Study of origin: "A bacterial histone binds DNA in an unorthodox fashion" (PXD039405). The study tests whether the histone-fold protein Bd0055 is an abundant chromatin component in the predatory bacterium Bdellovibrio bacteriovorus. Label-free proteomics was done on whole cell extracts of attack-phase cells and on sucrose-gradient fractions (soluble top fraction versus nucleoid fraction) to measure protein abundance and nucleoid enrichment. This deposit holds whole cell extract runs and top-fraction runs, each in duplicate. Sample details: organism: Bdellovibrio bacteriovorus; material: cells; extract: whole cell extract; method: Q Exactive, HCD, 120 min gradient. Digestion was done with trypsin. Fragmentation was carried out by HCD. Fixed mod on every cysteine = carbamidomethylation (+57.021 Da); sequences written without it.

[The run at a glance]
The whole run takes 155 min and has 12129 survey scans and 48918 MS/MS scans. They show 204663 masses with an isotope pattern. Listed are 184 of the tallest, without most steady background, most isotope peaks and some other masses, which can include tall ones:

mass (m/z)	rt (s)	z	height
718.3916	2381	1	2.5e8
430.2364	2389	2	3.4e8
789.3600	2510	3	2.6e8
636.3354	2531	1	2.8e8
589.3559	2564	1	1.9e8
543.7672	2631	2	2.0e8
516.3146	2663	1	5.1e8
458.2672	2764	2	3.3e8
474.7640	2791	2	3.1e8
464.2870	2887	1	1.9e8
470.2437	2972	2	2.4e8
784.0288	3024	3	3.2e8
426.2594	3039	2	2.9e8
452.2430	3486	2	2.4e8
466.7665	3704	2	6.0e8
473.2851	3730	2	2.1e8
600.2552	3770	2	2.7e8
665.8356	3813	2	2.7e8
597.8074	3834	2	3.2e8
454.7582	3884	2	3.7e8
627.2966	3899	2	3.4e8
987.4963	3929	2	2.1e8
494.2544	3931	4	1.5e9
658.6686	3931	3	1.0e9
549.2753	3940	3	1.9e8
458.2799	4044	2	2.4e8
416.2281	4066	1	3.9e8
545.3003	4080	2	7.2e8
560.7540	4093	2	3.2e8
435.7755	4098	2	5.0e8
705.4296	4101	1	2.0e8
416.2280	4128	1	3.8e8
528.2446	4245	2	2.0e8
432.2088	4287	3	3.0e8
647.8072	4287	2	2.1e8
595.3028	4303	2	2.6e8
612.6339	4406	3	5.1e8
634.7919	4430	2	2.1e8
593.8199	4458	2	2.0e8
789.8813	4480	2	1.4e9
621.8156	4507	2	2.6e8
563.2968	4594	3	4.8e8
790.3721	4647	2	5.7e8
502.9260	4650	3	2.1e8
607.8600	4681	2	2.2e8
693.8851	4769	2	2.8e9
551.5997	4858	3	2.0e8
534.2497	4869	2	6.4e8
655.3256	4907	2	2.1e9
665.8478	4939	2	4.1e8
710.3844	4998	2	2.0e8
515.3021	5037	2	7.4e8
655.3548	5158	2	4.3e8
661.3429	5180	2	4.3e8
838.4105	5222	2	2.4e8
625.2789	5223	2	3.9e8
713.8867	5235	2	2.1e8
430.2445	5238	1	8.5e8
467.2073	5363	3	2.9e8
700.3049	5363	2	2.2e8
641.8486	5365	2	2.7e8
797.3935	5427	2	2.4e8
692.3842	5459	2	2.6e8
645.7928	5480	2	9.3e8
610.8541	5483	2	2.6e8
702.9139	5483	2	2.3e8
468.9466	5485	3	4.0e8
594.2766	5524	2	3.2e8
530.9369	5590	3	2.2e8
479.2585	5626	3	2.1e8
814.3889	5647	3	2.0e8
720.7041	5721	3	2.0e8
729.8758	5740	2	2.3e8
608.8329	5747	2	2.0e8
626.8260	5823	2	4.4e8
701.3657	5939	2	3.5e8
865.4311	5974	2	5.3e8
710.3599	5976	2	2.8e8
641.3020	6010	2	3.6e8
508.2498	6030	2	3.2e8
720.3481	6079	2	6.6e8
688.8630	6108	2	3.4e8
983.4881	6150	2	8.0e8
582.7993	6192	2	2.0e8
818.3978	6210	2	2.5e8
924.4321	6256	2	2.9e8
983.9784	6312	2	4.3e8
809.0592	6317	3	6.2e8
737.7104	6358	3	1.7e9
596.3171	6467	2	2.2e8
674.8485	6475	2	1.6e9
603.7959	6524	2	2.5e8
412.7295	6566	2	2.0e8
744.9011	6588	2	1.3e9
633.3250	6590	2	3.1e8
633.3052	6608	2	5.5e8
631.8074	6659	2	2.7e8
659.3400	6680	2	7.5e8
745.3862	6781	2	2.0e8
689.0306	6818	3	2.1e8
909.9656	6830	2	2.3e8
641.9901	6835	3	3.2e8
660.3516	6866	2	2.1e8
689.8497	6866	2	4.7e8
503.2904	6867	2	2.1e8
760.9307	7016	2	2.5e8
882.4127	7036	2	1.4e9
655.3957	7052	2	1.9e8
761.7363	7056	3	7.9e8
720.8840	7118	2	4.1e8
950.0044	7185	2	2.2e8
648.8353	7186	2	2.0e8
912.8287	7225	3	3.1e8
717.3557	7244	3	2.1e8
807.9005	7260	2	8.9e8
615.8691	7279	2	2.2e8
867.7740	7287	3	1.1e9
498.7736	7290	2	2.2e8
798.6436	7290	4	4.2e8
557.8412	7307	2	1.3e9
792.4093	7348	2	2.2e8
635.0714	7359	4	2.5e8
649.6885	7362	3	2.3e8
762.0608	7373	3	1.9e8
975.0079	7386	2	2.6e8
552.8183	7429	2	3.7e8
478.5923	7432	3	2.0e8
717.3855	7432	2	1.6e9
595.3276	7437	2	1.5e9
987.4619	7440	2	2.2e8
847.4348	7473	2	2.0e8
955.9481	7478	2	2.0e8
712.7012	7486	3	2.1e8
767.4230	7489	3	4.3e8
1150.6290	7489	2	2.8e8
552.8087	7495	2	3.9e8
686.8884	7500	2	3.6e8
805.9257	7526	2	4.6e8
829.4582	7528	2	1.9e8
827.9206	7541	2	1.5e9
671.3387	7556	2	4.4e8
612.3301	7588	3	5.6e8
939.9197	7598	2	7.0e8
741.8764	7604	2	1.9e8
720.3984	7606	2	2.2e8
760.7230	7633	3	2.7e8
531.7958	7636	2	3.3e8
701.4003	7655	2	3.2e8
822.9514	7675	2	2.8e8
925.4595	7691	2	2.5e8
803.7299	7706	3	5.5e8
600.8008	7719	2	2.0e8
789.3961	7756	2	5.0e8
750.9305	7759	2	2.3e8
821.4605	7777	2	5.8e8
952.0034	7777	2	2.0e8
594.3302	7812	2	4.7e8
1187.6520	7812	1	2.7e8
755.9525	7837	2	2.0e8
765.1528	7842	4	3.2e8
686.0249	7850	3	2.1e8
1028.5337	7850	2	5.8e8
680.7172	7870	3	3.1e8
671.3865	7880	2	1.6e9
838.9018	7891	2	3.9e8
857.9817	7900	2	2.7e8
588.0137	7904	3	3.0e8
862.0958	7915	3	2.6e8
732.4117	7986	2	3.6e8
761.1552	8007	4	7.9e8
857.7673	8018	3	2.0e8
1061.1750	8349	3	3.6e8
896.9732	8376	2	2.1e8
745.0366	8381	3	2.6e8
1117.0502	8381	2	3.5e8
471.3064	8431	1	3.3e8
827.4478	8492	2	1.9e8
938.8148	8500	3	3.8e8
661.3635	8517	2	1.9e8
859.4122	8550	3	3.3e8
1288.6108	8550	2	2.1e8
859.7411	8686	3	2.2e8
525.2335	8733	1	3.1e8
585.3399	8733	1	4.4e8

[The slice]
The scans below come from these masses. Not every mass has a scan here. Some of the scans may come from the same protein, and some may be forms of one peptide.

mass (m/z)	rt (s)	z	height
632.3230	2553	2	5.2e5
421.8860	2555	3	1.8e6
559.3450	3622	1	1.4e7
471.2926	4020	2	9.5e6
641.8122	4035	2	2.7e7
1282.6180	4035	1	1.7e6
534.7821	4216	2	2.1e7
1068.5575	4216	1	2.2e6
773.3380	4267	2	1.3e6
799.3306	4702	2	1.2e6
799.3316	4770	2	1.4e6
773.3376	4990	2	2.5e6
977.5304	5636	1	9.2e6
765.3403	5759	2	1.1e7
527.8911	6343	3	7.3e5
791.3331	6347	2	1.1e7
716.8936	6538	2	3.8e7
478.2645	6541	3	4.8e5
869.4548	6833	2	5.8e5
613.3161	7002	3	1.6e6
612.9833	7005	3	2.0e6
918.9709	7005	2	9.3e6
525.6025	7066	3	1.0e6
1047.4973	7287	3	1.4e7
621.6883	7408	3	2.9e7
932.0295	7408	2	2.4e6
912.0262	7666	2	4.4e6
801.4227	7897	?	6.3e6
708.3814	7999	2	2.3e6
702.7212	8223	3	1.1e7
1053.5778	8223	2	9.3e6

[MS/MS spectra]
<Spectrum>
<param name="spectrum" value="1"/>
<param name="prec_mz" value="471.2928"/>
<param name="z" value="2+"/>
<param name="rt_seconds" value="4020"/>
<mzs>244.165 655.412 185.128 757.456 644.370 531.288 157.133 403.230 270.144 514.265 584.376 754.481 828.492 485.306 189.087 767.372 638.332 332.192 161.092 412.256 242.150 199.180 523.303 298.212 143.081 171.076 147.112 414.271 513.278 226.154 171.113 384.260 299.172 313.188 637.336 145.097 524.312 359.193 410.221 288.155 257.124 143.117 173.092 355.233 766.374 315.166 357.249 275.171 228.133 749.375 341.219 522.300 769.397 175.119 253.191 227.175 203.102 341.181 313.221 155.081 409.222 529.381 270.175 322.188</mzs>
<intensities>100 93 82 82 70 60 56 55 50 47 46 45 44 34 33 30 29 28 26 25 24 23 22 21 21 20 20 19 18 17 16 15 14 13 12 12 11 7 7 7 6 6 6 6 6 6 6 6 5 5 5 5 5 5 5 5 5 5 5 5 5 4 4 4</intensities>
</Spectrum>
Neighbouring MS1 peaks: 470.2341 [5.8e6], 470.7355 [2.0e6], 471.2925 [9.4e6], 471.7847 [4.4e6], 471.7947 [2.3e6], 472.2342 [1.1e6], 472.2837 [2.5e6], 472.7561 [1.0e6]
Interpretation: LALIQAGQK, 99%
Identified fragments: 147.11 [y1 +K], 275.17 [y2 +Q], 332.19 [y3 +G], 403.23 [y4 +A], 531.29 [y5 +Q], 644.37 [y6 +I], 757.46 [y7 +L], 828.49 [y8 +A], 185.13 [b2 +LA], 298.21 [b3 +L], 315.17 [y3-NH3], 514.27 [y5-NH3], 157.13 [a2], 257.12 [int QAG], 313.19 [int IQA], 355.23 [int LIQ]
Looks chimeric with: STVAVAGLPK (2+), giving 189.09 [b2], 244.17 [y2], 288.16 [b3], 357.25 [y3], 359.19 [b4], 414.27 [y4], 485.31 [y5], 584.38 [y6], 655.41 [y7], 754.48 [y8]

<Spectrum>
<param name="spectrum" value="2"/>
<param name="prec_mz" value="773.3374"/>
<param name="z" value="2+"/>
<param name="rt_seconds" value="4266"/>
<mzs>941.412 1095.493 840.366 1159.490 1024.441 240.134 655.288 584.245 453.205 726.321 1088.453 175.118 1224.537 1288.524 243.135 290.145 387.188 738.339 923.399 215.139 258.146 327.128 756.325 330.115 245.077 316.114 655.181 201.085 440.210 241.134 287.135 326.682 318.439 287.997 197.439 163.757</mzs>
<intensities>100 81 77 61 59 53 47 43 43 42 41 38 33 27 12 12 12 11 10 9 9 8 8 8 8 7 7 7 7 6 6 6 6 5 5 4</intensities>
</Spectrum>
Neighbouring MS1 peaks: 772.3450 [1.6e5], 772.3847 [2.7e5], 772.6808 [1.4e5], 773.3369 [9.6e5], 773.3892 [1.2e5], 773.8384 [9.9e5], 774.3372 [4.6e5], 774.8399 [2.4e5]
Interpretation: GSIEAM[+15.9949]TNAAMYDR, 99%
Identified fragments: 175.12 [y1 +R], 290.15 [y2 +D], 453.21 [y3 +Y], 584.25 [y4 +M], 655.29 [y5 +A], 726.32 [y6 +A], 840.37 [y7 +N], 941.41 [y8 +T], 1088.45 [y9 +M[+15.9949]], 1159.49 [y10 +A], 1288.52 [y11 +E], 258.15 [b3 +GSI], 387.19 [b4 +E], 923.40 [y8-H2O], 1095.49 [y10-CH4SO], 240.13 [b3-H2O], 440.21 [b5-H2O], 201.09 [int EA], 215.14 [int IE-CO], 243.14 [int IE], 287.14 [int TNA]

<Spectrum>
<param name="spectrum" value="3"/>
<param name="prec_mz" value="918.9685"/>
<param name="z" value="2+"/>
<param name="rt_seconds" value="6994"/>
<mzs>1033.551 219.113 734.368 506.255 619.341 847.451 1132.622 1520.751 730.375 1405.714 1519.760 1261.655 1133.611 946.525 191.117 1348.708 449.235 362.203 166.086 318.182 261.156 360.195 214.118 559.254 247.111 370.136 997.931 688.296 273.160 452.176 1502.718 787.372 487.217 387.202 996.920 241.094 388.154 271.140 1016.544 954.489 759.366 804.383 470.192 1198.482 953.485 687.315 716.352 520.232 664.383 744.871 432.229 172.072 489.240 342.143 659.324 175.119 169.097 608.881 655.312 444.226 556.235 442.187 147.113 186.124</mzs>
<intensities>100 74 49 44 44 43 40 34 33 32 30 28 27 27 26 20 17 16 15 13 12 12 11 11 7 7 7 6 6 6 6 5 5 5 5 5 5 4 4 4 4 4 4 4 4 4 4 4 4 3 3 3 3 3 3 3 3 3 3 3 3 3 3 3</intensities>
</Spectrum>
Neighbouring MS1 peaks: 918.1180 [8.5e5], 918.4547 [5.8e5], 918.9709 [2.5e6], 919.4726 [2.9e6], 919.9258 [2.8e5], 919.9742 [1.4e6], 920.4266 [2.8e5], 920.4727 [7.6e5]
Interpretation: FAVNGSEVSVIDLGSTNK, 99%
Identified fragments: 147.11 [y1 +K], 261.16 [y2 +N], 362.20 [y3 +T], 449.24 [y4 +S], 506.26 [y5 +G], 619.34 [y6 +L], 734.37 [y7 +D], 847.45 [y8 +I], 946.53 [y9 +V], 1033.55 [y10 +S], 1132.62 [y11 +V], 1261.66 [y12 +E], 1405.71 [y14 +GS], 1519.76 [y15 +N], 219.11 [b2 +FA], 318.18 [b3 +V], 489.24 [b5 +NG], 804.38 [b8 +SEV], 716.35 [y7-H2O], 1502.72 [y15-NH3], 559.25 [b6-NH3], 687.32 [b7-H2O], 688.30 [b7-NH3], 191.12 [a2], 172.07 [int NG], 186.12 [int VN-CO], 214.12 [int VN], 271.14 [int VNG], 1520.75 [y15+i]

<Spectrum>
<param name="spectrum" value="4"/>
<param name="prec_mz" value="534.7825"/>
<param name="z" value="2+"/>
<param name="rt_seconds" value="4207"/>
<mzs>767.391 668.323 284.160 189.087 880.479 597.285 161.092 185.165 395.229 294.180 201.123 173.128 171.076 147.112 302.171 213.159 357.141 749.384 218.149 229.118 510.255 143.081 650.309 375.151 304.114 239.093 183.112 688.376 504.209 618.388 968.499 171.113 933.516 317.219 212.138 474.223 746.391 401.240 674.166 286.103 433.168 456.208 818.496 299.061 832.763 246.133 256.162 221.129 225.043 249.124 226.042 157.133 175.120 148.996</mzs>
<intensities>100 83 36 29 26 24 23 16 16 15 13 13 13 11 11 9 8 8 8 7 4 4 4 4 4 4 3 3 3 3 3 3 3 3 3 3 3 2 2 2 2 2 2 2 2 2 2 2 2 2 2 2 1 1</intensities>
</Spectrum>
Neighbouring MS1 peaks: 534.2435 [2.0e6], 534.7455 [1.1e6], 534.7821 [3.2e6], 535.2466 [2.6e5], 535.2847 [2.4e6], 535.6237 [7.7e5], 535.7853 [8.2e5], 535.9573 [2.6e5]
Interpretation: TSIVASDTFK, 99%
Identified fragments: 147.11 [y1 +K], 294.18 [y2 +F], 395.23 [y3 +T], 510.26 [y4 +D], 597.29 [y5 +S], 668.32 [y6 +A], 767.39 [y7 +V], 880.48 [y8 +I], 189.09 [b2 +TS], 302.17 [b3 +I], 401.24 [b4 +V], 650.31 [y6-H2O], 749.38 [y7-H2O], 171.08 [b2-H2O], 284.16 [b3-H2O], 161.09 [a2], 171.11 [int VA], 173.13 [int SI-CO], 183.11 [int SI-H2O], 185.17 [int IV-CO], 201.12 [int SI], 213.16 [int IV], 221.13 [int TF-CO], 249.12 [int TF], 286.10 [int SDT-H2O], 304.11 [int SDT], 375.15 [int ASDT]

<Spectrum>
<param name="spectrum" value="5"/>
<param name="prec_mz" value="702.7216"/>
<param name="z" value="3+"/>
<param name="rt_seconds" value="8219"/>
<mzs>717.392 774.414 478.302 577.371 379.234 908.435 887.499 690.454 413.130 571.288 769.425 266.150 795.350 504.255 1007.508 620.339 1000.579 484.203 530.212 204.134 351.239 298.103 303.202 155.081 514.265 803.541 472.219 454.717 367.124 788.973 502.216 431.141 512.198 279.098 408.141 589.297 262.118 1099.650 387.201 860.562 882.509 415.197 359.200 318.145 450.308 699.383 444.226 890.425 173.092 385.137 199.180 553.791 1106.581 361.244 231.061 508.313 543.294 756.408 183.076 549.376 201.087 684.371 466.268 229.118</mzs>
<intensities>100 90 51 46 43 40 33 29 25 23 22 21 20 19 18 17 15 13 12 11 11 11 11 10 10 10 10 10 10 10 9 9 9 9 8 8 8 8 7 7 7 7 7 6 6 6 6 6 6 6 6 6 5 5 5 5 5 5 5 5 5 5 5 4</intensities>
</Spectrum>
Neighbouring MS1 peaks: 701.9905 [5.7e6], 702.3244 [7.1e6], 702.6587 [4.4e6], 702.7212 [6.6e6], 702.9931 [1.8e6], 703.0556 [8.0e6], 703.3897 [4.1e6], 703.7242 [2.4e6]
Interpretation: EADDVPPAIVVLIGPPGYVGK, 99%
Identified fragments: 204.13 [y2 +GK], 303.20 [y3 +V], 466.27 [y4 +Y], 620.34 [y6 +PG], 717.39 [y7 +P], 359.20 [y7^2], 774.41 [y8 +G], 887.50 [y9 +I], 1000.58 [y10 +L], 1099.65 [y11 +V], 788.97 [y16^2], 201.09 [b2 +EA], 431.14 [b4 +DD], 530.21 [b5 +V], 795.35 [b8 +PPA], 908.44 [b9 +I], 1007.51 [b10 +V], 1106.58 [b11 +V], 183.08 [b2-H2O], 298.10 [b3-H2O], 413.13 [b4-H2O], 512.20 [b5-H2O], 890.43 [b9-H2O], 173.09 [a2], 502.22 [a5], 155.08 [int GP], 231.06 [int DD], 266.15 [int PPA], 318.15 [int PGY], 379.23 [int PPAI], 415.20 [int PPGY], 478.30 [int PPAIV], 514.27 [int PPGYV], 571.29 [int PPGYVG], 577.37 [int PPAIVV]

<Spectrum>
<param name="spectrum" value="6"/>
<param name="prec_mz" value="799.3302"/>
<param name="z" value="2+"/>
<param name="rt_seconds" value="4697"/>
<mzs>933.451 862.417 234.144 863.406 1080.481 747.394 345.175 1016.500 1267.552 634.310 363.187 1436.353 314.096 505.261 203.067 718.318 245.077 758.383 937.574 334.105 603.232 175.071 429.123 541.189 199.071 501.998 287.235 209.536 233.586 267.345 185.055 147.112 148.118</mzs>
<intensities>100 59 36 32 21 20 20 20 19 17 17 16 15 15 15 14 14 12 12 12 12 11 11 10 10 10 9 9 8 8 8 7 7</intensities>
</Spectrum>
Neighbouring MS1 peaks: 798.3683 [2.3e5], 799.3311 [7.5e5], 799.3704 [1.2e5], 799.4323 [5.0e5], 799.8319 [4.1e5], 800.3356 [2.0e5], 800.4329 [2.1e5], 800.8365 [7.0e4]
Interpretation: DSEDAM[+15.9949]ADLEAAESK, 99%
Identified fragments: 147.11 [y1 +K], 234.14 [y2 +S], 363.19 [y3 +E], 505.26 [y5 +AA], 634.31 [y6 +E], 747.39 [y7 +L], 862.42 [y8 +D], 933.45 [y9 +A], 1080.48 [y10 +M[+15.9949]], 203.07 [b2 +DS], 345.18 [y3-H2O], 185.06 [b2-H2O], 314.10 [b3-H2O], 429.12 [b4-H2O], 175.07 [a2], 245.08 [int ED], 334.11 [int DAM[+15.9949]]

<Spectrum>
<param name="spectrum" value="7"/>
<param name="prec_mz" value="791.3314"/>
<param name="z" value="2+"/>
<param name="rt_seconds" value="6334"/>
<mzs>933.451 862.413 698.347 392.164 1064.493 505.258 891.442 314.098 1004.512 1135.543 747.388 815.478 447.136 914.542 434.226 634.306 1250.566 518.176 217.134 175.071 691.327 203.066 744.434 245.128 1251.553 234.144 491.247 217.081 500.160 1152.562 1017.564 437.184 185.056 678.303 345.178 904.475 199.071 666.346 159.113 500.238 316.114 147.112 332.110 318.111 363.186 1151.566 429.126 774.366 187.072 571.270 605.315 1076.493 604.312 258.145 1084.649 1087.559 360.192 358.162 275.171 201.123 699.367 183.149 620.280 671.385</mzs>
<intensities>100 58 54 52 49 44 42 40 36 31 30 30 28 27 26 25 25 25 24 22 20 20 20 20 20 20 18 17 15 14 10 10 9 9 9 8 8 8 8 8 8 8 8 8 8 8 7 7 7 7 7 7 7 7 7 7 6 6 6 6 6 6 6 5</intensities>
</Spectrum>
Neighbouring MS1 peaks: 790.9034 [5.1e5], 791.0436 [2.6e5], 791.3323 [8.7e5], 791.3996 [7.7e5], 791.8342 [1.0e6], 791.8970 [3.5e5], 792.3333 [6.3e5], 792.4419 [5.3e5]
Against scan 6, the neutral mass is about 16.00 Da lighter. Shared peaks include scan 6's y1, y2, y3, y5, y6, y7, y8 and y9. Shifted by that mass: that scan's y10 to 1064.49.
Interpretation: DSEDAMADLEAAESK, 99%
Identified fragments: 147.11 [y1 +K], 234.14 [y2 +S], 363.19 [y3 +E], 434.23 [y4 +A], 505.26 [y5 +A], 634.31 [y6 +E], 747.39 [y7 +L], 862.41 [y8 +D], 933.45 [y9 +A], 1064.49 [y10 +M], 1135.54 [y11 +A], 1250.57 [y12 +D], 203.07 [b2 +DS], 332.11 [b3 +E], 447.14 [b4 +D], 518.18 [b5 +A], 345.18 [y3-H2O], 185.06 [b2-H2O], 314.10 [b3-H2O], 429.13 [b4-H2O], 500.16 [b5-H2O], 175.07 [a2], 187.07 [int DA], 199.07 [int SE-H2O], 217.08 [int SE], 316.11 [int EDA], 318.11 [int DAM], 358.16 [int DLE]
Looks chimeric with: SVPFM[+15.9949]LVTAESEQK (2+), giving 275.17 [y2], 491.25 [y4], 691.33 [y6], 891.44 [y8], 1151.57 [y10]

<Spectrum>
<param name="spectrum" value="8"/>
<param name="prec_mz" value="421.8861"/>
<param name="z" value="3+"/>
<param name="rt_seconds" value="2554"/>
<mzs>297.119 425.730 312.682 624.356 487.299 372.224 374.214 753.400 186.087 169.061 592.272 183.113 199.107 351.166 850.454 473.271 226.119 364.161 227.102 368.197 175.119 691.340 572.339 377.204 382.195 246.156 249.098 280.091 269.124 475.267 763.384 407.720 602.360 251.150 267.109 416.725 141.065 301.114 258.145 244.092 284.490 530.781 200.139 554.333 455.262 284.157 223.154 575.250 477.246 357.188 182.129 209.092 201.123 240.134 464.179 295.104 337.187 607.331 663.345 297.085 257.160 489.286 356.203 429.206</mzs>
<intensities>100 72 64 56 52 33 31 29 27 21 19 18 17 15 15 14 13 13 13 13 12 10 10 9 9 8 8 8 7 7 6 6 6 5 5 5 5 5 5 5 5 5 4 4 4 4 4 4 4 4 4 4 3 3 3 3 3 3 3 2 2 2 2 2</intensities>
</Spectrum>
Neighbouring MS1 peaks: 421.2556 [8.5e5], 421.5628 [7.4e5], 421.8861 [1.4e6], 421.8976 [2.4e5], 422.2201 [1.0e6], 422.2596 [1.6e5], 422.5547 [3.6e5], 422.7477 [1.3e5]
Interpretation: EGQVPEHIQAR, 99%
Identified fragments: 175.12 [y1 +R], 246.16 [y2 +A], 374.21 [y3 +Q], 487.30 [y4 +I], 624.36 [y5 +H], 312.68 [y5^2], 753.40 [y6 +E], 377.20 [y6^2], 850.45 [y7 +P], 425.73 [y7^2], 475.27 [y8^2 +V], 356.20 [y3-H2O], 357.19 [y3-NH3], 607.33 [y5-NH3], 368.20 [y6-H2O^2], 416.73 [y7-H2O^2], 530.78 [y9-NH3^2], 169.06 [b2-H2O], 297.12 [b3-H2O], 186.09 [int GQ], 199.11 [int PE-CO], 209.09 [int PE-H2O], 223.15 [int HI-CO], 227.10 [int PE], 249.10 [int EH-H2O], 251.15 [int HI], 267.11 [int EH], 364.16 [int PEH], 477.25 [int PEHI]
Looks chimeric with: KNEGYVVTPQK (3+), giving 372.22 [y3], 429.21 [b4], 473.27 [y4], 572.34 [y5], 592.27 [b5], 691.34 [b6]

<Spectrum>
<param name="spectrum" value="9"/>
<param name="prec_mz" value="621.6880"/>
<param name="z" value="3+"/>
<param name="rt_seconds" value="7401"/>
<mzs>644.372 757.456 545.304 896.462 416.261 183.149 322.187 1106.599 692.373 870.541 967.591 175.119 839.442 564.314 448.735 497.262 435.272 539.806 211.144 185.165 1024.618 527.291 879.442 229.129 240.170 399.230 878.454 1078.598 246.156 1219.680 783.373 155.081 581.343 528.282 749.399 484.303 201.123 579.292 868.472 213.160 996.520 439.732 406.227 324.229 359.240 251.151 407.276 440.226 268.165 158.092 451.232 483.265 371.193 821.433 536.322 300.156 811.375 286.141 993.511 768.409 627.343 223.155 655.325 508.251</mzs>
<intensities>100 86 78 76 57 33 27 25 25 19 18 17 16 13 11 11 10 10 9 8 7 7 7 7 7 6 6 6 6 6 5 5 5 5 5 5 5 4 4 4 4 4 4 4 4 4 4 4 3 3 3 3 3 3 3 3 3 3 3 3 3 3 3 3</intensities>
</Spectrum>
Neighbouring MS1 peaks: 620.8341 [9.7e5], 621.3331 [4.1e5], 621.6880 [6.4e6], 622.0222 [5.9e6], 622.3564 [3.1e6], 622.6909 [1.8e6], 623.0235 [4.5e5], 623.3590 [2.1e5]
Interpretation: LAHIEQFGPILVEGLAR, 99%
Identified fragments: 175.12 [y1 +R], 246.16 [y2 +A], 359.24 [y3 +L], 416.26 [y4 +G], 545.30 [y5 +E], 644.37 [y6 +V], 757.46 [y7 +L], 870.54 [y8 +I], 967.59 [y9 +P], 484.30 [y9^2], 1024.62 [y10 +G], 322.19 [b3 +LAH], 435.27 [b4 +I], 564.31 [b5 +E], 692.37 [b6 +Q], 839.44 [b7 +F], 896.46 [b8 +G], 448.74 [b8^2], 993.51 [b9 +P], 497.26 [b9^2], 1106.60 [b10 +I], 1219.68 [b11 +L], 158.09 [y1-NH3], 229.13 [y2-NH3], 399.23 [y4-NH3], 527.29 [y5-H2O], 528.28 [y5-NH3], 627.34 [y6-NH3], 821.43 [b7-H2O], 878.45 [b8-H2O], 879.44 [b8-NH3], 439.73 [b8-H2O^2], 440.23 [b8-NH3^2], 407.28 [a4], 536.32 [a5], 868.47 [a8], 1078.60 [a10], 155.08 [int GP], 183.15 [int PI-CO], 185.17 [int LV-CO], 211.14 [int PI], 213.16 [int LV], 223.16 [int HI-CO], 251.15 [int HI], 268.17 [int GPI], 286.14 [int VEG], 300.16 [int EGL], 324.23 [int PIL], 371.19 [int IEQ], 451.23 [int AHIE], 508.25 [int HIEQ]

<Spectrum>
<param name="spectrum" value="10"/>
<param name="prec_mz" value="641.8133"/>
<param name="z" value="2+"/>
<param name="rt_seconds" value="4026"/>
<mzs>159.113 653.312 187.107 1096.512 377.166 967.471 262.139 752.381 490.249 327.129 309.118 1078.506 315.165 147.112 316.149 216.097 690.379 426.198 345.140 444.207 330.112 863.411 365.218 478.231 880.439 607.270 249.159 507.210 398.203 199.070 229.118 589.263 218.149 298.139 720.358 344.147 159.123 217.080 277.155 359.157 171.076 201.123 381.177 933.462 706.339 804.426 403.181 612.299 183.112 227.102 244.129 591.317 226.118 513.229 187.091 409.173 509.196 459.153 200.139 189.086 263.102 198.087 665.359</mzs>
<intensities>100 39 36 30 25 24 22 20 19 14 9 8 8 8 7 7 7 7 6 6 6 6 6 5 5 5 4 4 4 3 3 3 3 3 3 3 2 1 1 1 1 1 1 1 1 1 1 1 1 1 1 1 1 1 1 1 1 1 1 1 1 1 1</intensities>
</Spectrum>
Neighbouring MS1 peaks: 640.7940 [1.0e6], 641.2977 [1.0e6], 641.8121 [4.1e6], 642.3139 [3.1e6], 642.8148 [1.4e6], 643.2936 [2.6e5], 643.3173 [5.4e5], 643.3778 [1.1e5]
Interpretation: SVESQVYIDDK, 99%
Identified fragments: 147.11 [y1 +K], 262.14 [y2 +D], 377.17 [y3 +D], 490.25 [y4 +I], 653.31 [y5 +Y], 752.38 [y6 +V], 880.44 [y7 +Q], 967.47 [y8 +S], 1096.51 [y9 +E], 187.11 [b2 +SV], 316.15 [b3 +E], 403.18 [b4 +S], 244.13 [y2-H2O], 359.16 [y3-H2O], 863.41 [y7-NH3], 1078.51 [y9-H2O], 298.14 [b3-H2O], 513.23 [b5-H2O], 612.30 [b6-H2O], 159.11 [a2], 189.09 [int ES-CO], 198.09 [int SQ-H2O], 199.07 [int ES-H2O], 201.12 [int VE-CO], 216.10 [int SQ], 217.08 [int ES], 229.12 [int VE], 249.16 [int YI-CO], 277.16 [int YI], 315.17 [int SQV], 327.13 [int ESQ-H2O], 344.15 [int IDD], 345.14 [int ESQ], 444.21 [int VESQ], 478.23 [int SQVY], 507.21 [int YIDD]
Looks chimeric with: EAM[+15.9949]ENPEVFAK (2+), giving 218.15 [y2], 365.22 [y3], 690.38 [y6], 804.43 [y7], 933.46 [y8]

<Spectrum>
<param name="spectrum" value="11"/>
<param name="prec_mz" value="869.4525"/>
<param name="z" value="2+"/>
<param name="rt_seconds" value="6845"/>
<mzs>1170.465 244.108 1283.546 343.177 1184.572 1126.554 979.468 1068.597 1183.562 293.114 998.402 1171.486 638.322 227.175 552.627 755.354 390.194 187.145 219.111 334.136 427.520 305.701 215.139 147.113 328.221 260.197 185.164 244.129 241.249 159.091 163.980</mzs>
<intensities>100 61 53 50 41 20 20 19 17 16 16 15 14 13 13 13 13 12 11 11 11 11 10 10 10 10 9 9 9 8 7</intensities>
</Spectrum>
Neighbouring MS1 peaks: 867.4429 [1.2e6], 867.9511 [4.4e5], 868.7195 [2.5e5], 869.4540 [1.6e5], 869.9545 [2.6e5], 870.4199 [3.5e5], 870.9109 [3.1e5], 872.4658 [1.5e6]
Interpretation: TLLNLGFTSGTTAAQDK, 90%
Identified fragments: 147.11 [y1 +K], 390.19 [y3 +QD], 979.47 [y10], 1126.55 [y11 +F], 1183.56 [y12 +G], 215.14 [b2 +TL], 328.22 [b3 +L], 244.13 [y2-H2O], 187.15 [a2]

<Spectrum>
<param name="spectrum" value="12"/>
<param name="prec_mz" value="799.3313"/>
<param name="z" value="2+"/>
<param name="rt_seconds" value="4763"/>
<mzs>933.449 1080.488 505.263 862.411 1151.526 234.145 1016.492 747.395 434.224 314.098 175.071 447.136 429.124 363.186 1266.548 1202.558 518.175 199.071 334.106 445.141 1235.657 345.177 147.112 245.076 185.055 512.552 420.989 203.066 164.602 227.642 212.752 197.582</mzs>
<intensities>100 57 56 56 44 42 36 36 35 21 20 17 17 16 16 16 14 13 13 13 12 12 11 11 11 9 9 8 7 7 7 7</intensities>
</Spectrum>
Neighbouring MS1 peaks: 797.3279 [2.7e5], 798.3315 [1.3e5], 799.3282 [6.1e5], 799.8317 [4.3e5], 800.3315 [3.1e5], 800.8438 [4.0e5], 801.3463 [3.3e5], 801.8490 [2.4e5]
The same precursor as scan 6. Shared peaks include that scan's y1, y2, y3, y5, y7, y8, y9 and y10.
Interpretation: DSEDAM[+15.9949]ADLEAAESK, 99%
Identified fragments: 147.11 [y1 +K], 234.15 [y2 +S], 363.19 [y3 +E], 434.22 [y4 +A], 505.26 [y5 +A], 747.40 [y7 +LE], 862.41 [y8 +D], 933.45 [y9 +A], 1080.49 [y10 +M[+15.9949]], 1151.53 [y11 +A], 1266.55 [y12 +D], 203.07 [b2 +DS], 447.14 [b4 +ED], 518.18 [b5 +A], 345.18 [y3-H2O], 1016.49 [y10-CH4SO], 1202.56 [y12-CH4SO], 185.06 [b2-H2O], 314.10 [b3-H2O], 429.12 [b4-H2O], 175.07 [a2], 245.08 [int ED], 334.11 [int DAM[+15.9949]]

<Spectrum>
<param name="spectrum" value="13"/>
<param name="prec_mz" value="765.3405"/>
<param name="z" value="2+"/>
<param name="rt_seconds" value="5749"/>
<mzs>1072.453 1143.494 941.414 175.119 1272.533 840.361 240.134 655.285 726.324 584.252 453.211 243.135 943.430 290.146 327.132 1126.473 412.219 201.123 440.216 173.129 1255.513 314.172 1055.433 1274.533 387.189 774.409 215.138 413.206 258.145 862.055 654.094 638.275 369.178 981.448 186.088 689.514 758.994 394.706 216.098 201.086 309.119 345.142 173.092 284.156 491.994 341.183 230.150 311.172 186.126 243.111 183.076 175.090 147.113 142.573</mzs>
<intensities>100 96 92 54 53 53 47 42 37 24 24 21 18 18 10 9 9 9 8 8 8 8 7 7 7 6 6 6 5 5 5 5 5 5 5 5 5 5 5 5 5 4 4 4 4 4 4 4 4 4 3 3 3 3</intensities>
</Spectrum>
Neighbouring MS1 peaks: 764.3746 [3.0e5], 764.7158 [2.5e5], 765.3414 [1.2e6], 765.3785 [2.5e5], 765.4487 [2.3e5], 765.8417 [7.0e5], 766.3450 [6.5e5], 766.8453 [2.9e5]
Compared with scan 2, this peptide measures about 15.99 Da lighter. The peaks in common include scan 2's y1, y2, y3, y4, y5, y6, y7 and y8. Moved by the same mass: scan 2's y9 to 1072.45, y10 to 1143.49, y11 to 1272.53.
Interpretation: GSIEAMTNAAMYDR, 99%
Identified fragments: 175.12 [y1 +R], 290.15 [y2 +D], 453.21 [y3 +Y], 584.25 [y4 +M], 655.29 [y5 +A], 726.32 [y6 +A], 840.36 [y7 +N], 941.41 [y8 +T], 1072.45 [y9 +M], 1143.49 [y10 +A], 1272.53 [y11 +E], 258.15 [b3 +GSI], 387.19 [b4 +E], 1055.43 [y9-NH3], 1126.47 [y10-NH3], 1255.51 [y11-NH3], 240.13 [b3-H2O], 369.18 [b4-H2O], 440.22 [b5-H2O], 230.15 [a3], 173.09 [int EA-CO], 173.13 [int SI-CO], 183.08 [int EA-H2O], 186.09 [int NA], 201.09 [int EA], 201.12 [int SI], 215.14 [int IE-CO], 216.10 [int TN], 243.14 [int IE], 314.17 [int IEA]

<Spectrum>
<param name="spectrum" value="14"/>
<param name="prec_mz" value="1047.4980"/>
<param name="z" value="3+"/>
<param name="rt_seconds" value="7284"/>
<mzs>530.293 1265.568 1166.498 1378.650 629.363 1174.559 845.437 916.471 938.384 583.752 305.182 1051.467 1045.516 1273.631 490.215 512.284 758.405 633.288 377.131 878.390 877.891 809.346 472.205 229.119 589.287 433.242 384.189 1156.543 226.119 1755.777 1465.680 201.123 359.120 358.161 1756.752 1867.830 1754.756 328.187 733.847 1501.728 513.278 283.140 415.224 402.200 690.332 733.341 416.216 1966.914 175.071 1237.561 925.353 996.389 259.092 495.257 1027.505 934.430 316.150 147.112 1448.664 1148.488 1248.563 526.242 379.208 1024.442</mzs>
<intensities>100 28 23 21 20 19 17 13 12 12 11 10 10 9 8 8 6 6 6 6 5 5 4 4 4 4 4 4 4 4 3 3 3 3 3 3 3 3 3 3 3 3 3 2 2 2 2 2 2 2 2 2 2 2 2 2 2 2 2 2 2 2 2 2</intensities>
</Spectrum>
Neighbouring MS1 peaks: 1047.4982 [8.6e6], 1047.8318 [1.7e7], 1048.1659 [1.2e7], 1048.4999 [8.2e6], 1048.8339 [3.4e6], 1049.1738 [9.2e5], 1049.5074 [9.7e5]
Interpretation: GIAHGDEEEIDVISSSDLVEEASEVPQGTK, 99%
Identified fragments: 147.11 [y1 +K], 305.18 [y3 +GT], 433.24 [y4 +Q], 530.29 [y5 +P], 629.36 [y6 +V], 758.41 [y7 +E], 845.44 [y8 +S], 916.47 [y9 +A], 1045.52 [y10 +E], 1174.56 [y11 +E], 1273.63 [y12 +V], 1501.73 [y14 +DL], 379.21 [b4], 809.35 [b8], 938.38 [b9 +E], 1051.47 [b10 +I], 526.24 [b10^2], 1166.50 [b11 +D], 583.75 [b11^2], 1265.57 [b12 +V], 633.29 [b12^2], 1378.65 [b13 +I], 1465.68 [b14 +S], 733.34 [b14^2], 1754.76 [b17 +SSD], 877.89 [b17^2], 934.43 [b18^2 +L], 1966.91 [b19 +V], 415.22 [y4-H2O], 416.22 [y4-NH3], 512.28 [y5-H2O], 1027.51 [y10-H2O], 1156.54 [y11-H2O], 1148.49 [b11-H2O], 175.07 [int SS], 201.12 [int IS], 226.12 [int PQ], 229.12 [int ID], 259.09 [int EE], 283.14 [int PQG], 316.15 [int SDL], 328.19 [int IDV], 358.16 [int EID], 377.13 [int SSSD], 384.19 [int PQGT], 733.85 [b14^2+i], 878.39 [b17^2+i]

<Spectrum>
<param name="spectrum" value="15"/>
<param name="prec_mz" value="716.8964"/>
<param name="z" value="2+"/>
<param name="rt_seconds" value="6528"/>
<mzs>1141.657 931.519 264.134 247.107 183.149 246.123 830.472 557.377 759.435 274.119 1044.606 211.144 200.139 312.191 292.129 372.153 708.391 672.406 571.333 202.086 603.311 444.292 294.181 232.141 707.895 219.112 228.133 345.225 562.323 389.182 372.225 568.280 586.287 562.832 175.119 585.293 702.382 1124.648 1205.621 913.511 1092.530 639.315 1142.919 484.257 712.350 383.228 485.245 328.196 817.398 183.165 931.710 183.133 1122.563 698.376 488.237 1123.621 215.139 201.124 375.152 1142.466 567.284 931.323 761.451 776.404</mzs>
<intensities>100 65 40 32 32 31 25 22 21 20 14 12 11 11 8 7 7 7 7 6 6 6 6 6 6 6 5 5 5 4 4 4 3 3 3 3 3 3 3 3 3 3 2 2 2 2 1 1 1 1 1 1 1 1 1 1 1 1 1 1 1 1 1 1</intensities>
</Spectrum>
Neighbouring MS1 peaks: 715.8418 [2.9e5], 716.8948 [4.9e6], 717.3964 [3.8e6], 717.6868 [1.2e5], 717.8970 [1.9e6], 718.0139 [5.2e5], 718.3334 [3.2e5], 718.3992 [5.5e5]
Interpretation: QYPITASDIVIGR, 99%
Identified fragments: 175.12 [y1 +R], 232.14 [y2 +G], 345.23 [y3 +I], 444.29 [y4 +V], 557.38 [y5 +I], 672.41 [y6 +D], 759.44 [y7 +S], 830.47 [y8 +A], 931.52 [y9 +T], 1044.61 [y10 +I], 1141.66 [y11 +P], 571.33 [y11^2], 292.13 [b2 +QY], 389.18 [b3 +P], 603.31 [b5 +IT], 328.20 [y3-NH3], 913.51 [y9-H2O], 562.32 [y11-H2O^2], 274.12 [b2-H2O], 372.15 [b3-NH3], 484.26 [b4-H2O], 586.29 [b5-NH3], 264.13 [a2], 707.90 [parent-H2O^2], 183.15 [int PI-CO], 211.14 [int PI], 215.14 [int IT], 294.18 [int PIT-H2O], 312.19 [int PIT], 375.15 [int TASD], 383.23 [int PITA], 708.39 [parent-H2O^2+i]

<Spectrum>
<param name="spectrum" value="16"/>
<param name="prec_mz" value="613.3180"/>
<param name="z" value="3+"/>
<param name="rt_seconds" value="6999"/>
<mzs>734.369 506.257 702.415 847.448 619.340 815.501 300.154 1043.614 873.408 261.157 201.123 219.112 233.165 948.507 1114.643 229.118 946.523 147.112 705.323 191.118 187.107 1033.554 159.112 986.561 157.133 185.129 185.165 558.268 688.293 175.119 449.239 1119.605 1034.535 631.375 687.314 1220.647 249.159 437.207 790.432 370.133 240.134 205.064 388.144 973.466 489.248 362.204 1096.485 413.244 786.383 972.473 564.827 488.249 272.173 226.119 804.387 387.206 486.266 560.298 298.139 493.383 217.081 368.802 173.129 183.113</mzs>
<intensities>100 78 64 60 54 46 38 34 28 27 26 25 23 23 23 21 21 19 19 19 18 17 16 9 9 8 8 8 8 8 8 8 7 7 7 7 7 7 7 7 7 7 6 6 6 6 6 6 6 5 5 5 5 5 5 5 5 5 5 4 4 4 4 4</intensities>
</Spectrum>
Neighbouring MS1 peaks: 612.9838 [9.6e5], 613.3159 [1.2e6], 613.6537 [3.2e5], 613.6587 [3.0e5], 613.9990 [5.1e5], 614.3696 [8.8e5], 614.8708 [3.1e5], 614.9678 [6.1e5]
Interpretation: FAVNGSEVSVIDLGSTNK with an M+1 precursor, 99%
Identified fragments: 147.11 [y1 +K], 261.16 [y2 +N], 362.20 [y3 +T], 449.24 [y4 +S], 506.26 [y5 +G], 619.34 [y6 +L], 734.37 [y7 +D], 847.45 [y8 +I], 946.52 [y9 +V], 1033.55 [y10 +S], 219.11 [b2 +FA], 489.25 [b5 +VNG], 705.32 [b7 +SE], 804.39 [b8 +V], 488.25 [y5-H2O], 558.27 [b6-H2O], 687.31 [b7-H2O], 688.29 [b7-NH3], 786.38 [b8-H2O], 873.41 [b9-H2O], 972.47 [b10-H2O], 973.47 [b10-NH3], 191.12 [a2], 159.11 [int VS-CO], 187.11 [int VS], 201.12 [int EV-CO], 217.08 [int SE], 229.12 [int EV], 388.14 [int NGSE]

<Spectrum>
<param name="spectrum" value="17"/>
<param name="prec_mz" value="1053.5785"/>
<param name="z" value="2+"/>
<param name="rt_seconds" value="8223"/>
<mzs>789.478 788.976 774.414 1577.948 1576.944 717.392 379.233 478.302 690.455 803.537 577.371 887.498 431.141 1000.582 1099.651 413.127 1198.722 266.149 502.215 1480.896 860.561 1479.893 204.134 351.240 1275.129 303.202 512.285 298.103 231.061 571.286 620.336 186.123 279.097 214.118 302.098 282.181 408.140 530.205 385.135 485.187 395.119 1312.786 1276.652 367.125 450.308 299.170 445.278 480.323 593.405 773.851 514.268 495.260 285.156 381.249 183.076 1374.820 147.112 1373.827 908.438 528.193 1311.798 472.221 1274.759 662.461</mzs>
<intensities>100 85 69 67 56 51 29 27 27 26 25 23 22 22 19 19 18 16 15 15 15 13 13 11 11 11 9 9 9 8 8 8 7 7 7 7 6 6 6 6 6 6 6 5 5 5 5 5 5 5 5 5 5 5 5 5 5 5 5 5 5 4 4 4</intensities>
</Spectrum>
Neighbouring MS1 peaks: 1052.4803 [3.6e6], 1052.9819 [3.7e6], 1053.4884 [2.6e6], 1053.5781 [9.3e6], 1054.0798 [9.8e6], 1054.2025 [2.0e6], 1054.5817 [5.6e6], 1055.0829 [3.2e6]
The same neutral mass as scan 5, in a different charge state and at about the same time. Shared peaks include that scan's y3, y6, y7, y8, y9, y10, y11 and y16^2.
Interpretation: EADDVPPAIVVLIGPPGYVGK, 99%
Identified fragments: 147.11 [y1 +K], 204.13 [y2 +G], 303.20 [y3 +V], 620.34 [y6 +PGY], 717.39 [y7 +P], 774.41 [y8 +G], 887.50 [y9 +I], 1000.58 [y10 +L], 1099.65 [y11 +V], 1198.72 [y12 +V], 1311.80 [y13 +I], 1479.89 [y15 +PA], 1576.94 [y16 +P], 788.98 [y16^2], 431.14 [b4], 530.21 [b5 +V], 908.44 [b9], 186.12 [y2-H2O], 183.08 [b2-H2O], 298.10 [b3-H2O], 413.13 [b4-H2O], 502.22 [a5], 231.06 [int DD], 266.15 [int PPA], 282.18 [int PAI], 302.10 [int ADD], 379.23 [int PPAI], 381.25 [int PAIV], 478.30 [int PPAIV], 514.27 [int PPGYV], 571.29 [int PPGYVG], 577.37 [int PPAIVV], 593.41 [int PAIVVL], 789.48 [y16^2+i], 1480.90 [y15+i], 1577.95 [y16+i]

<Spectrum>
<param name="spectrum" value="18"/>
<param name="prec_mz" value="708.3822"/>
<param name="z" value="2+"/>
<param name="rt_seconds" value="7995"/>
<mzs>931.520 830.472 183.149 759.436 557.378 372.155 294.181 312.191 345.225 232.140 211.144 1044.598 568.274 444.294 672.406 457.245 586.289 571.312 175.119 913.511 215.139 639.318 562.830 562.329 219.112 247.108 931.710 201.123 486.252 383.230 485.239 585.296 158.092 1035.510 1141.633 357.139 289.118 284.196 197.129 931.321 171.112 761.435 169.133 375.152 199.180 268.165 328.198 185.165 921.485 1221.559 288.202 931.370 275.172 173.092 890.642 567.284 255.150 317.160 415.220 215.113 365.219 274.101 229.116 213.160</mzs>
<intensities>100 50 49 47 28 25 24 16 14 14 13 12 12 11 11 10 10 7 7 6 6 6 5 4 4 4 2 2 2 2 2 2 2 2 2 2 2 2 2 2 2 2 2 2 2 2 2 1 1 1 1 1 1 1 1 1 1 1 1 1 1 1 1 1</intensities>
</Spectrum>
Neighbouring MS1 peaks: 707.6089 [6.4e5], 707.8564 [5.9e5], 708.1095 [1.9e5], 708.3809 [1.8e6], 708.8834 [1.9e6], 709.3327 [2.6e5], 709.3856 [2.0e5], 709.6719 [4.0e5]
Compared with scan 15, the neutral mass is about 17.03 Da lighter. Shared peaks include scan 15's y3, y4, y5, y6, y7, y8, y9 and y10. Moved by the same mass: that scan's b3 to 372.16, b5 to 586.29.
Interpretation: [-17.0265]-QYPITASDIVIGR, 99%
Identified fragments: 175.12 [y1 +R], 232.14 [y2 +G], 345.23 [y3 +I], 444.29 [y4 +V], 557.38 [y5 +I], 672.41 [y6 +D], 759.44 [y7 +S], 830.47 [y8 +A], 931.52 [y9 +T], 1044.60 [y10 +I], 372.16 [b3 +[-17.0265]-QYP], 485.24 [b4 +I], 586.29 [b5 +T], 158.09 [y1-NH3], 215.11 [y2-NH3], 328.20 [y3-NH3], 913.51 [y9-H2O], 562.33 [y11-H2O^2], 568.27 [b5-H2O], 639.32 [b6-H2O], 247.11 [a2], 457.25 [a4], 171.11 [int IG], 173.09 [int TA], 183.15 [int PI-CO], 185.17 [int IV-CO], 197.13 [int IT-H2O], 201.12 [int DI-CO], 211.14 [int PI], 213.16 [int IV], 215.14 [int IT], 229.12 [int DI], 274.10 [int ASD], 294.18 [int PIT-H2O], 312.19 [int PIT], 375.15 [int TASD], 383.23 [int PITA], 415.22 [int SDIV], 562.83 [y11-H2O^2+i]

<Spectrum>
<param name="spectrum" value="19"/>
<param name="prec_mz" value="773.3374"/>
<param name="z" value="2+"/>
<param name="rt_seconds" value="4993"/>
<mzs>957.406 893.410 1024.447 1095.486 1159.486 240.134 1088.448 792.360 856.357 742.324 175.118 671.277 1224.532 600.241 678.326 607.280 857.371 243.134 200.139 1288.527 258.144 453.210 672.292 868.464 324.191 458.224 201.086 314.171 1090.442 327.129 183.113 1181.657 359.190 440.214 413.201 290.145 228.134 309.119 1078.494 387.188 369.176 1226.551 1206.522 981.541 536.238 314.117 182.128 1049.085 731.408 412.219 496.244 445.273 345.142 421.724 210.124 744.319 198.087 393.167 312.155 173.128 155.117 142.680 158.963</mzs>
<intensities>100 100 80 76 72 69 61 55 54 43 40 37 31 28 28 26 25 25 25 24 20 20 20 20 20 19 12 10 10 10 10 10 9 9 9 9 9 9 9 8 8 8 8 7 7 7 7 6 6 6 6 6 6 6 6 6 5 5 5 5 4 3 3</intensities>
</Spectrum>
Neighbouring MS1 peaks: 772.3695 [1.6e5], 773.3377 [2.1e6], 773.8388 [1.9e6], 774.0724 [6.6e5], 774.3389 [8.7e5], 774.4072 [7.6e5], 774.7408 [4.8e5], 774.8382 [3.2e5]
Same precursor as scan 2, but 12 min later. A modification may sit on another residue here, which would move the fragments between the two sites. The peaks in common include scan 2's b3, b4, y1, y2, y3, y9, y10 and y11.
Interpretation: GSIEAMTNAAM[+15.9949]YDR, 99%
Identified fragments: 175.12 [y1 +R], 290.15 [y2 +D], 453.21 [y3 +Y], 600.24 [y4 +M[+15.9949]], 671.28 [y5 +A], 742.32 [y6 +A], 856.36 [y7 +N], 957.41 [y8 +T], 1088.45 [y9 +M], 1159.49 [y10 +A], 1288.53 [y11 +E], 258.14 [b3 +GSI], 387.19 [b4 +E], 458.22 [b5 +A], 607.28 [y5-CH4SO], 792.36 [y7-CH4SO], 893.41 [y8-CH4SO], 1024.45 [y9-CH4SO], 1095.49 [y10-CH4SO], 1224.53 [y11-CH4SO], 240.13 [b3-H2O], 369.18 [b4-H2O], 440.21 [b5-H2O], 857.37 [b9-H2O], 359.19 [a4], 201.09 [int EA], 243.13 [int IE], 314.17 [int IEA]

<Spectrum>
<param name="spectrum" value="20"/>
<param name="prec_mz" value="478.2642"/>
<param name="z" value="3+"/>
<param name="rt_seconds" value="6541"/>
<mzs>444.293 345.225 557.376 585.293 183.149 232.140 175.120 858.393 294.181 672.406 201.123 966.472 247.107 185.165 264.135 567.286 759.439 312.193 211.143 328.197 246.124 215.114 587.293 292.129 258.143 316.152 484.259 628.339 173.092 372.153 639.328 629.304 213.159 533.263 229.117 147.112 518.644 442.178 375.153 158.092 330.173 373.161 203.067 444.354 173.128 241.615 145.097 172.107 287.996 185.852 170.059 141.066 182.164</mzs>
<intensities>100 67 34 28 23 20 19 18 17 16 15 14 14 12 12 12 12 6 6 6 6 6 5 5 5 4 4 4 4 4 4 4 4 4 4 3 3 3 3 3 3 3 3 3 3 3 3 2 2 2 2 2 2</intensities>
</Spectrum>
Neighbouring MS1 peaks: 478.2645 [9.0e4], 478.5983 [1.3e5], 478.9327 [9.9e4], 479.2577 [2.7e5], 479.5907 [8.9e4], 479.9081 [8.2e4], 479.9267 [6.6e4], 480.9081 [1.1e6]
Same neutral mass as scan 15, in a different charge state and at about the same time. Recurring here: scan 15's b2, y1, y2, y3, y4, y5, y6 and y7.
Interpretation: QYPITASDIVIGR, 99%
Identified fragments: 175.12 [y1 +R], 232.14 [y2 +G], 345.23 [y3 +I], 444.29 [y4 +V], 557.38 [y5 +I], 672.41 [y6 +D], 759.44 [y7 +S], 292.13 [b2 +QY], 158.09 [y1-NH3], 215.11 [y2-NH3], 328.20 [y3-NH3], 372.15 [b3-NH3], 484.26 [b4-H2O], 858.39 [b8-H2O], 264.14 [a2], 145.10 [int TA-CO], 173.09 [int TA], 183.15 [int PI-CO], 185.17 [int IV-CO], 201.12 [int DI-CO], 203.07 [int SD], 211.14 [int PI], 213.16 [int IV], 229.12 [int DI], 294.18 [int PIT-H2O], 312.19 [int PIT], 316.15 [int SDI], 375.15 [int TASD]

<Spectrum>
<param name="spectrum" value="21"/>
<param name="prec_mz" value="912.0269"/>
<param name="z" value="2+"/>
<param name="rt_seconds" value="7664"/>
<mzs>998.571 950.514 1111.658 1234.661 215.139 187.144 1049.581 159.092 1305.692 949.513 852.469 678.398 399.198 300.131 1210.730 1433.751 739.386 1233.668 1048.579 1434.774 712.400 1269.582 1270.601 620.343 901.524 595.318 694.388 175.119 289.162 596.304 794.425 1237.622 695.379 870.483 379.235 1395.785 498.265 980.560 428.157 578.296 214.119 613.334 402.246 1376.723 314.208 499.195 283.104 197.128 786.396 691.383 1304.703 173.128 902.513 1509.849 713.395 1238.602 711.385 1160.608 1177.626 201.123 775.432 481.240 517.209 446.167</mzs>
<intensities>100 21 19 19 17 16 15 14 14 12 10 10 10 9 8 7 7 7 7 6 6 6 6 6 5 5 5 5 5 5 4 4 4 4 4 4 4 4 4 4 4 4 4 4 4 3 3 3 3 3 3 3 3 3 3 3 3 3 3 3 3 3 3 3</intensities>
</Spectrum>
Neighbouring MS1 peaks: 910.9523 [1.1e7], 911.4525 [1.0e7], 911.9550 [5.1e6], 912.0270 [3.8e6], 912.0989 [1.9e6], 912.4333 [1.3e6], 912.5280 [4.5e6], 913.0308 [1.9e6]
Interpretation: TIVNGQVIPPLASCLLK, 99%
Identified fragments: 620.34 [y5], 691.38 [y6 +A], 901.52 [y8 +PL], 998.57 [y9 +P], 1111.66 [y10 +I], 1210.73 [y11 +V], 1509.85 [y14 +NGQ], 215.14 [b2 +TI], 314.21 [b3 +V], 613.33 [b6 +NGQ], 712.40 [b7 +V], 980.56 [y9-H2O], 197.13 [b2-H2O], 595.32 [b6-H2O], 596.30 [b6-NH3], 694.39 [b7-H2O], 695.38 [b7-NH3], 1433.75 [b14-NH3], 187.14 [a2], 214.12 [int VN], 300.13 [int NGQ], 379.24 [int PPLA], 399.20 [int VNGQ]

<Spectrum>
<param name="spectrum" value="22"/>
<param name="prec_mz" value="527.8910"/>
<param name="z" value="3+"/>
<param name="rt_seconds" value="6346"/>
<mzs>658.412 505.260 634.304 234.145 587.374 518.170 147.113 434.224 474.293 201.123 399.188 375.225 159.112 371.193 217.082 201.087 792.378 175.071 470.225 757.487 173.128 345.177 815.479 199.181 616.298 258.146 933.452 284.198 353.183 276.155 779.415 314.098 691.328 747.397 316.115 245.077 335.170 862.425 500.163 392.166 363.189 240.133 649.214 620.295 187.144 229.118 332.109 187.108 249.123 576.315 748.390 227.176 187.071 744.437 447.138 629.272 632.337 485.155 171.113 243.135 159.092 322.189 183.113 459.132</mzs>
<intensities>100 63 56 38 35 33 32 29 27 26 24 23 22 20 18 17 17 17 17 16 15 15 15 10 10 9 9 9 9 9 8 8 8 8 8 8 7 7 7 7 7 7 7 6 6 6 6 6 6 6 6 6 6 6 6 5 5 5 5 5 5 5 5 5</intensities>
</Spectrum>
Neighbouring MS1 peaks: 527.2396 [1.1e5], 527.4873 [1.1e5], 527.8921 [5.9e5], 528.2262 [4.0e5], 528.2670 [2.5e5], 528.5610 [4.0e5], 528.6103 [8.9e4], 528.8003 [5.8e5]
Same neutral mass as scan 7, at another charge and at about the same time. The peaks in common include scan 7's y2, y3, y4, y5, y6, y7, y8 and y9.
Interpretation: DSEDAMADLEAAESK, 99%
Identified fragments: 147.11 [y1 +K], 234.15 [y2 +S], 363.19 [y3 +E], 434.22 [y4 +A], 505.26 [y5 +A], 634.30 [y6 +E], 747.40 [y7 +L], 862.43 [y8 +D], 933.45 [y9 +A], 332.11 [b3 +DSE], 447.14 [b4 +D], 518.17 [b5 +A], 649.21 [b6 +M], 345.18 [y3-H2O], 616.30 [y6-H2O], 314.10 [b3-H2O], 500.16 [b5-H2O], 175.07 [a2], 316.12 [int EDA]

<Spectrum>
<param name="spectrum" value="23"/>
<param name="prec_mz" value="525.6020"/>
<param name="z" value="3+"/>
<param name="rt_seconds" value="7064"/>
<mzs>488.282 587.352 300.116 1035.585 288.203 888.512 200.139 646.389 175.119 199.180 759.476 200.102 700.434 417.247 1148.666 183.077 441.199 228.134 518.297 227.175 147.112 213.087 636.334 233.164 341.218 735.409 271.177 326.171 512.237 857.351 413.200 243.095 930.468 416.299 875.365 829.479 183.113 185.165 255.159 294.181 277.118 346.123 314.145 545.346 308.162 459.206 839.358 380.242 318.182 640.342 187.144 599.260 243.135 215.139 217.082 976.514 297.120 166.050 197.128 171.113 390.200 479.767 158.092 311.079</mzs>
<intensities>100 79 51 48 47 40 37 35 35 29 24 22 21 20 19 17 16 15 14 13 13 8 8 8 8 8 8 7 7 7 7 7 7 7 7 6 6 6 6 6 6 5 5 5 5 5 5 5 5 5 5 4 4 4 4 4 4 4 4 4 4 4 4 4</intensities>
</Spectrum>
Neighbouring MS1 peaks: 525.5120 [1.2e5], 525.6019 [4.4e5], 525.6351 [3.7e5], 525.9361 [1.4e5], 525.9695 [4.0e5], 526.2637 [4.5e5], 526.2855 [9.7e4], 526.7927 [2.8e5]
Interpretation: ETIDASEELVAEIR, 99%
Identified fragments: 175.12 [y1 +R], 288.20 [y2 +I], 417.25 [y3 +E], 488.28 [y4 +A], 587.35 [y5 +V], 294.18 [y5^2], 700.43 [y6 +L], 829.48 [y7 +E], 479.77 [y8^2 +E], 459.21 [b4], 875.37 [b8], 158.09 [y1-NH3], 271.18 [y2-NH3], 213.09 [b2-H2O], 326.17 [b3-H2O], 441.20 [b4-H2O], 512.24 [b5-H2O], 599.26 [b6-H2O], 857.35 [b8-H2O], 171.11 [int VA], 187.14 [int TI-CO], 197.13 [int TI-H2O], 215.14 [int TI], 217.08 [int SE], 243.14 [int EL], 346.12 [int SEE]
Looks chimeric with: AQNLLFEITELKR (3+), giving 200.10 [b2], 314.15 [b3], 416.30 [y3], 545.35 [y4], 646.39 [y5], 759.48 [y6], 888.51 [y7], 1035.59 [y8], 1148.67 [y9]

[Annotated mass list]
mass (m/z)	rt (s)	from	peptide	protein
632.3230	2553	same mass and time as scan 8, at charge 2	EGQVPEHIQAR	Uncharacterized protein (Q6MQB6)
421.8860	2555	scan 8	EGQVPEHIQAR	Uncharacterized protein (Q6MQB6)
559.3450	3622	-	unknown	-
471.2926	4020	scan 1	LALIQAGQK	top6B
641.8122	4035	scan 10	SVESQVYIDDK	diguanylate cyclase (Q6MPU8)
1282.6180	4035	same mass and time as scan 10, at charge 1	SVESQVYIDDK	diguanylate cyclase (Q6MPU8)
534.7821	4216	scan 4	TSIVASDTFK	diguanylate cyclase (Q6MPU8)
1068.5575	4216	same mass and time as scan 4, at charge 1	TSIVASDTFK	diguanylate cyclase (Q6MPU8)
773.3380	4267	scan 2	GSIEAM[+15.9949]TNAAMYDR	diguanylate cyclase (Q6MPU8)
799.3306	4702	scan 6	DSEDAM[+15.9949]ADLEAAESK	top6B
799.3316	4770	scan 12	DSEDAM[+15.9949]ADLEAAESK	top6B
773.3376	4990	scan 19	GSIEAMTNAAM[+15.9949]YDR	diguanylate cyclase (Q6MPU8)
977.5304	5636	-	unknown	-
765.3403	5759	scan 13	GSIEAMTNAAMYDR	diguanylate cyclase (Q6MPU8)
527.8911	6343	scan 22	DSEDAMADLEAAESK	top6B
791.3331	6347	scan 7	DSEDAMADLEAAESK	top6B
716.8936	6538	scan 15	QYPITASDIVIGR	diguanylate cyclase (Q6MPU8)
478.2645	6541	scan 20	QYPITASDIVIGR	diguanylate cyclase (Q6MPU8)
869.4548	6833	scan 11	TLLNLGFTSGTTAAQDK	Uncharacterized protein (Q6MQB6)
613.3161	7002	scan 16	FAVNGSEVSVIDLGSTNK with an M+1 precursor	diguanylate cyclase (Q6MPU8)
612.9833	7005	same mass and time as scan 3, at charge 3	FAVNGSEVSVIDLGSTNK	diguanylate cyclase (Q6MPU8)
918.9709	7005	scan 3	FAVNGSEVSVIDLGSTNK	diguanylate cyclase (Q6MPU8)
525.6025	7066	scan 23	ETIDASEELVAEIR	top6B
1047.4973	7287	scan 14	GIAHGDEEEIDVISSSDLVEEASEVPQGTK	top6B
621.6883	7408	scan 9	LAHIEQFGPILVEGLAR	top6B
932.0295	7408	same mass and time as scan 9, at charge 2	LAHIEQFGPILVEGLAR	top6B
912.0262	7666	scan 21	TIVNGQVIPPLASCLLK	diguanylate cyclase (Q6MPU8)
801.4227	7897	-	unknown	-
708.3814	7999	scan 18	[-17.0265]-QYPITASDIVIGR	diguanylate cyclase (Q6MPU8)
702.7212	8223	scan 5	EADDVPPAIVVLIGPPGYVGK	diguanylate cyclase (Q6MPU8)
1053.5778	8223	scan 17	EADDVPPAIVVLIGPPGYVGK	diguanylate cyclase (Q6MPU8)

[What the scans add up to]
- Scans 1, 6, 7, 9, 12, 14, 22 and 23: 5 peptides of Type 2 DNA topoisomerase 6 subunit B (top6B, Q6MJB6). These scans cover residues 437-459, 477-493, 516-530 and 542-571 of its 589 residues.
- Scans 2, 3, 4, 5, 10, 13, 15, 16, 17, 18, 19, 20 and 21: 7 peptides of diguanylate cyclase (Bd0742, Q6MPU8). These scans cover residues 24-33, 38-82, 91-125 and 143-156 of its 320 residues.
- Scans 8 and 11: 2 peptides of Uncharacterized protein (Bd0560, Q6MQB6). These scans cover residues 263-279 and 360-370 of its 386 residues.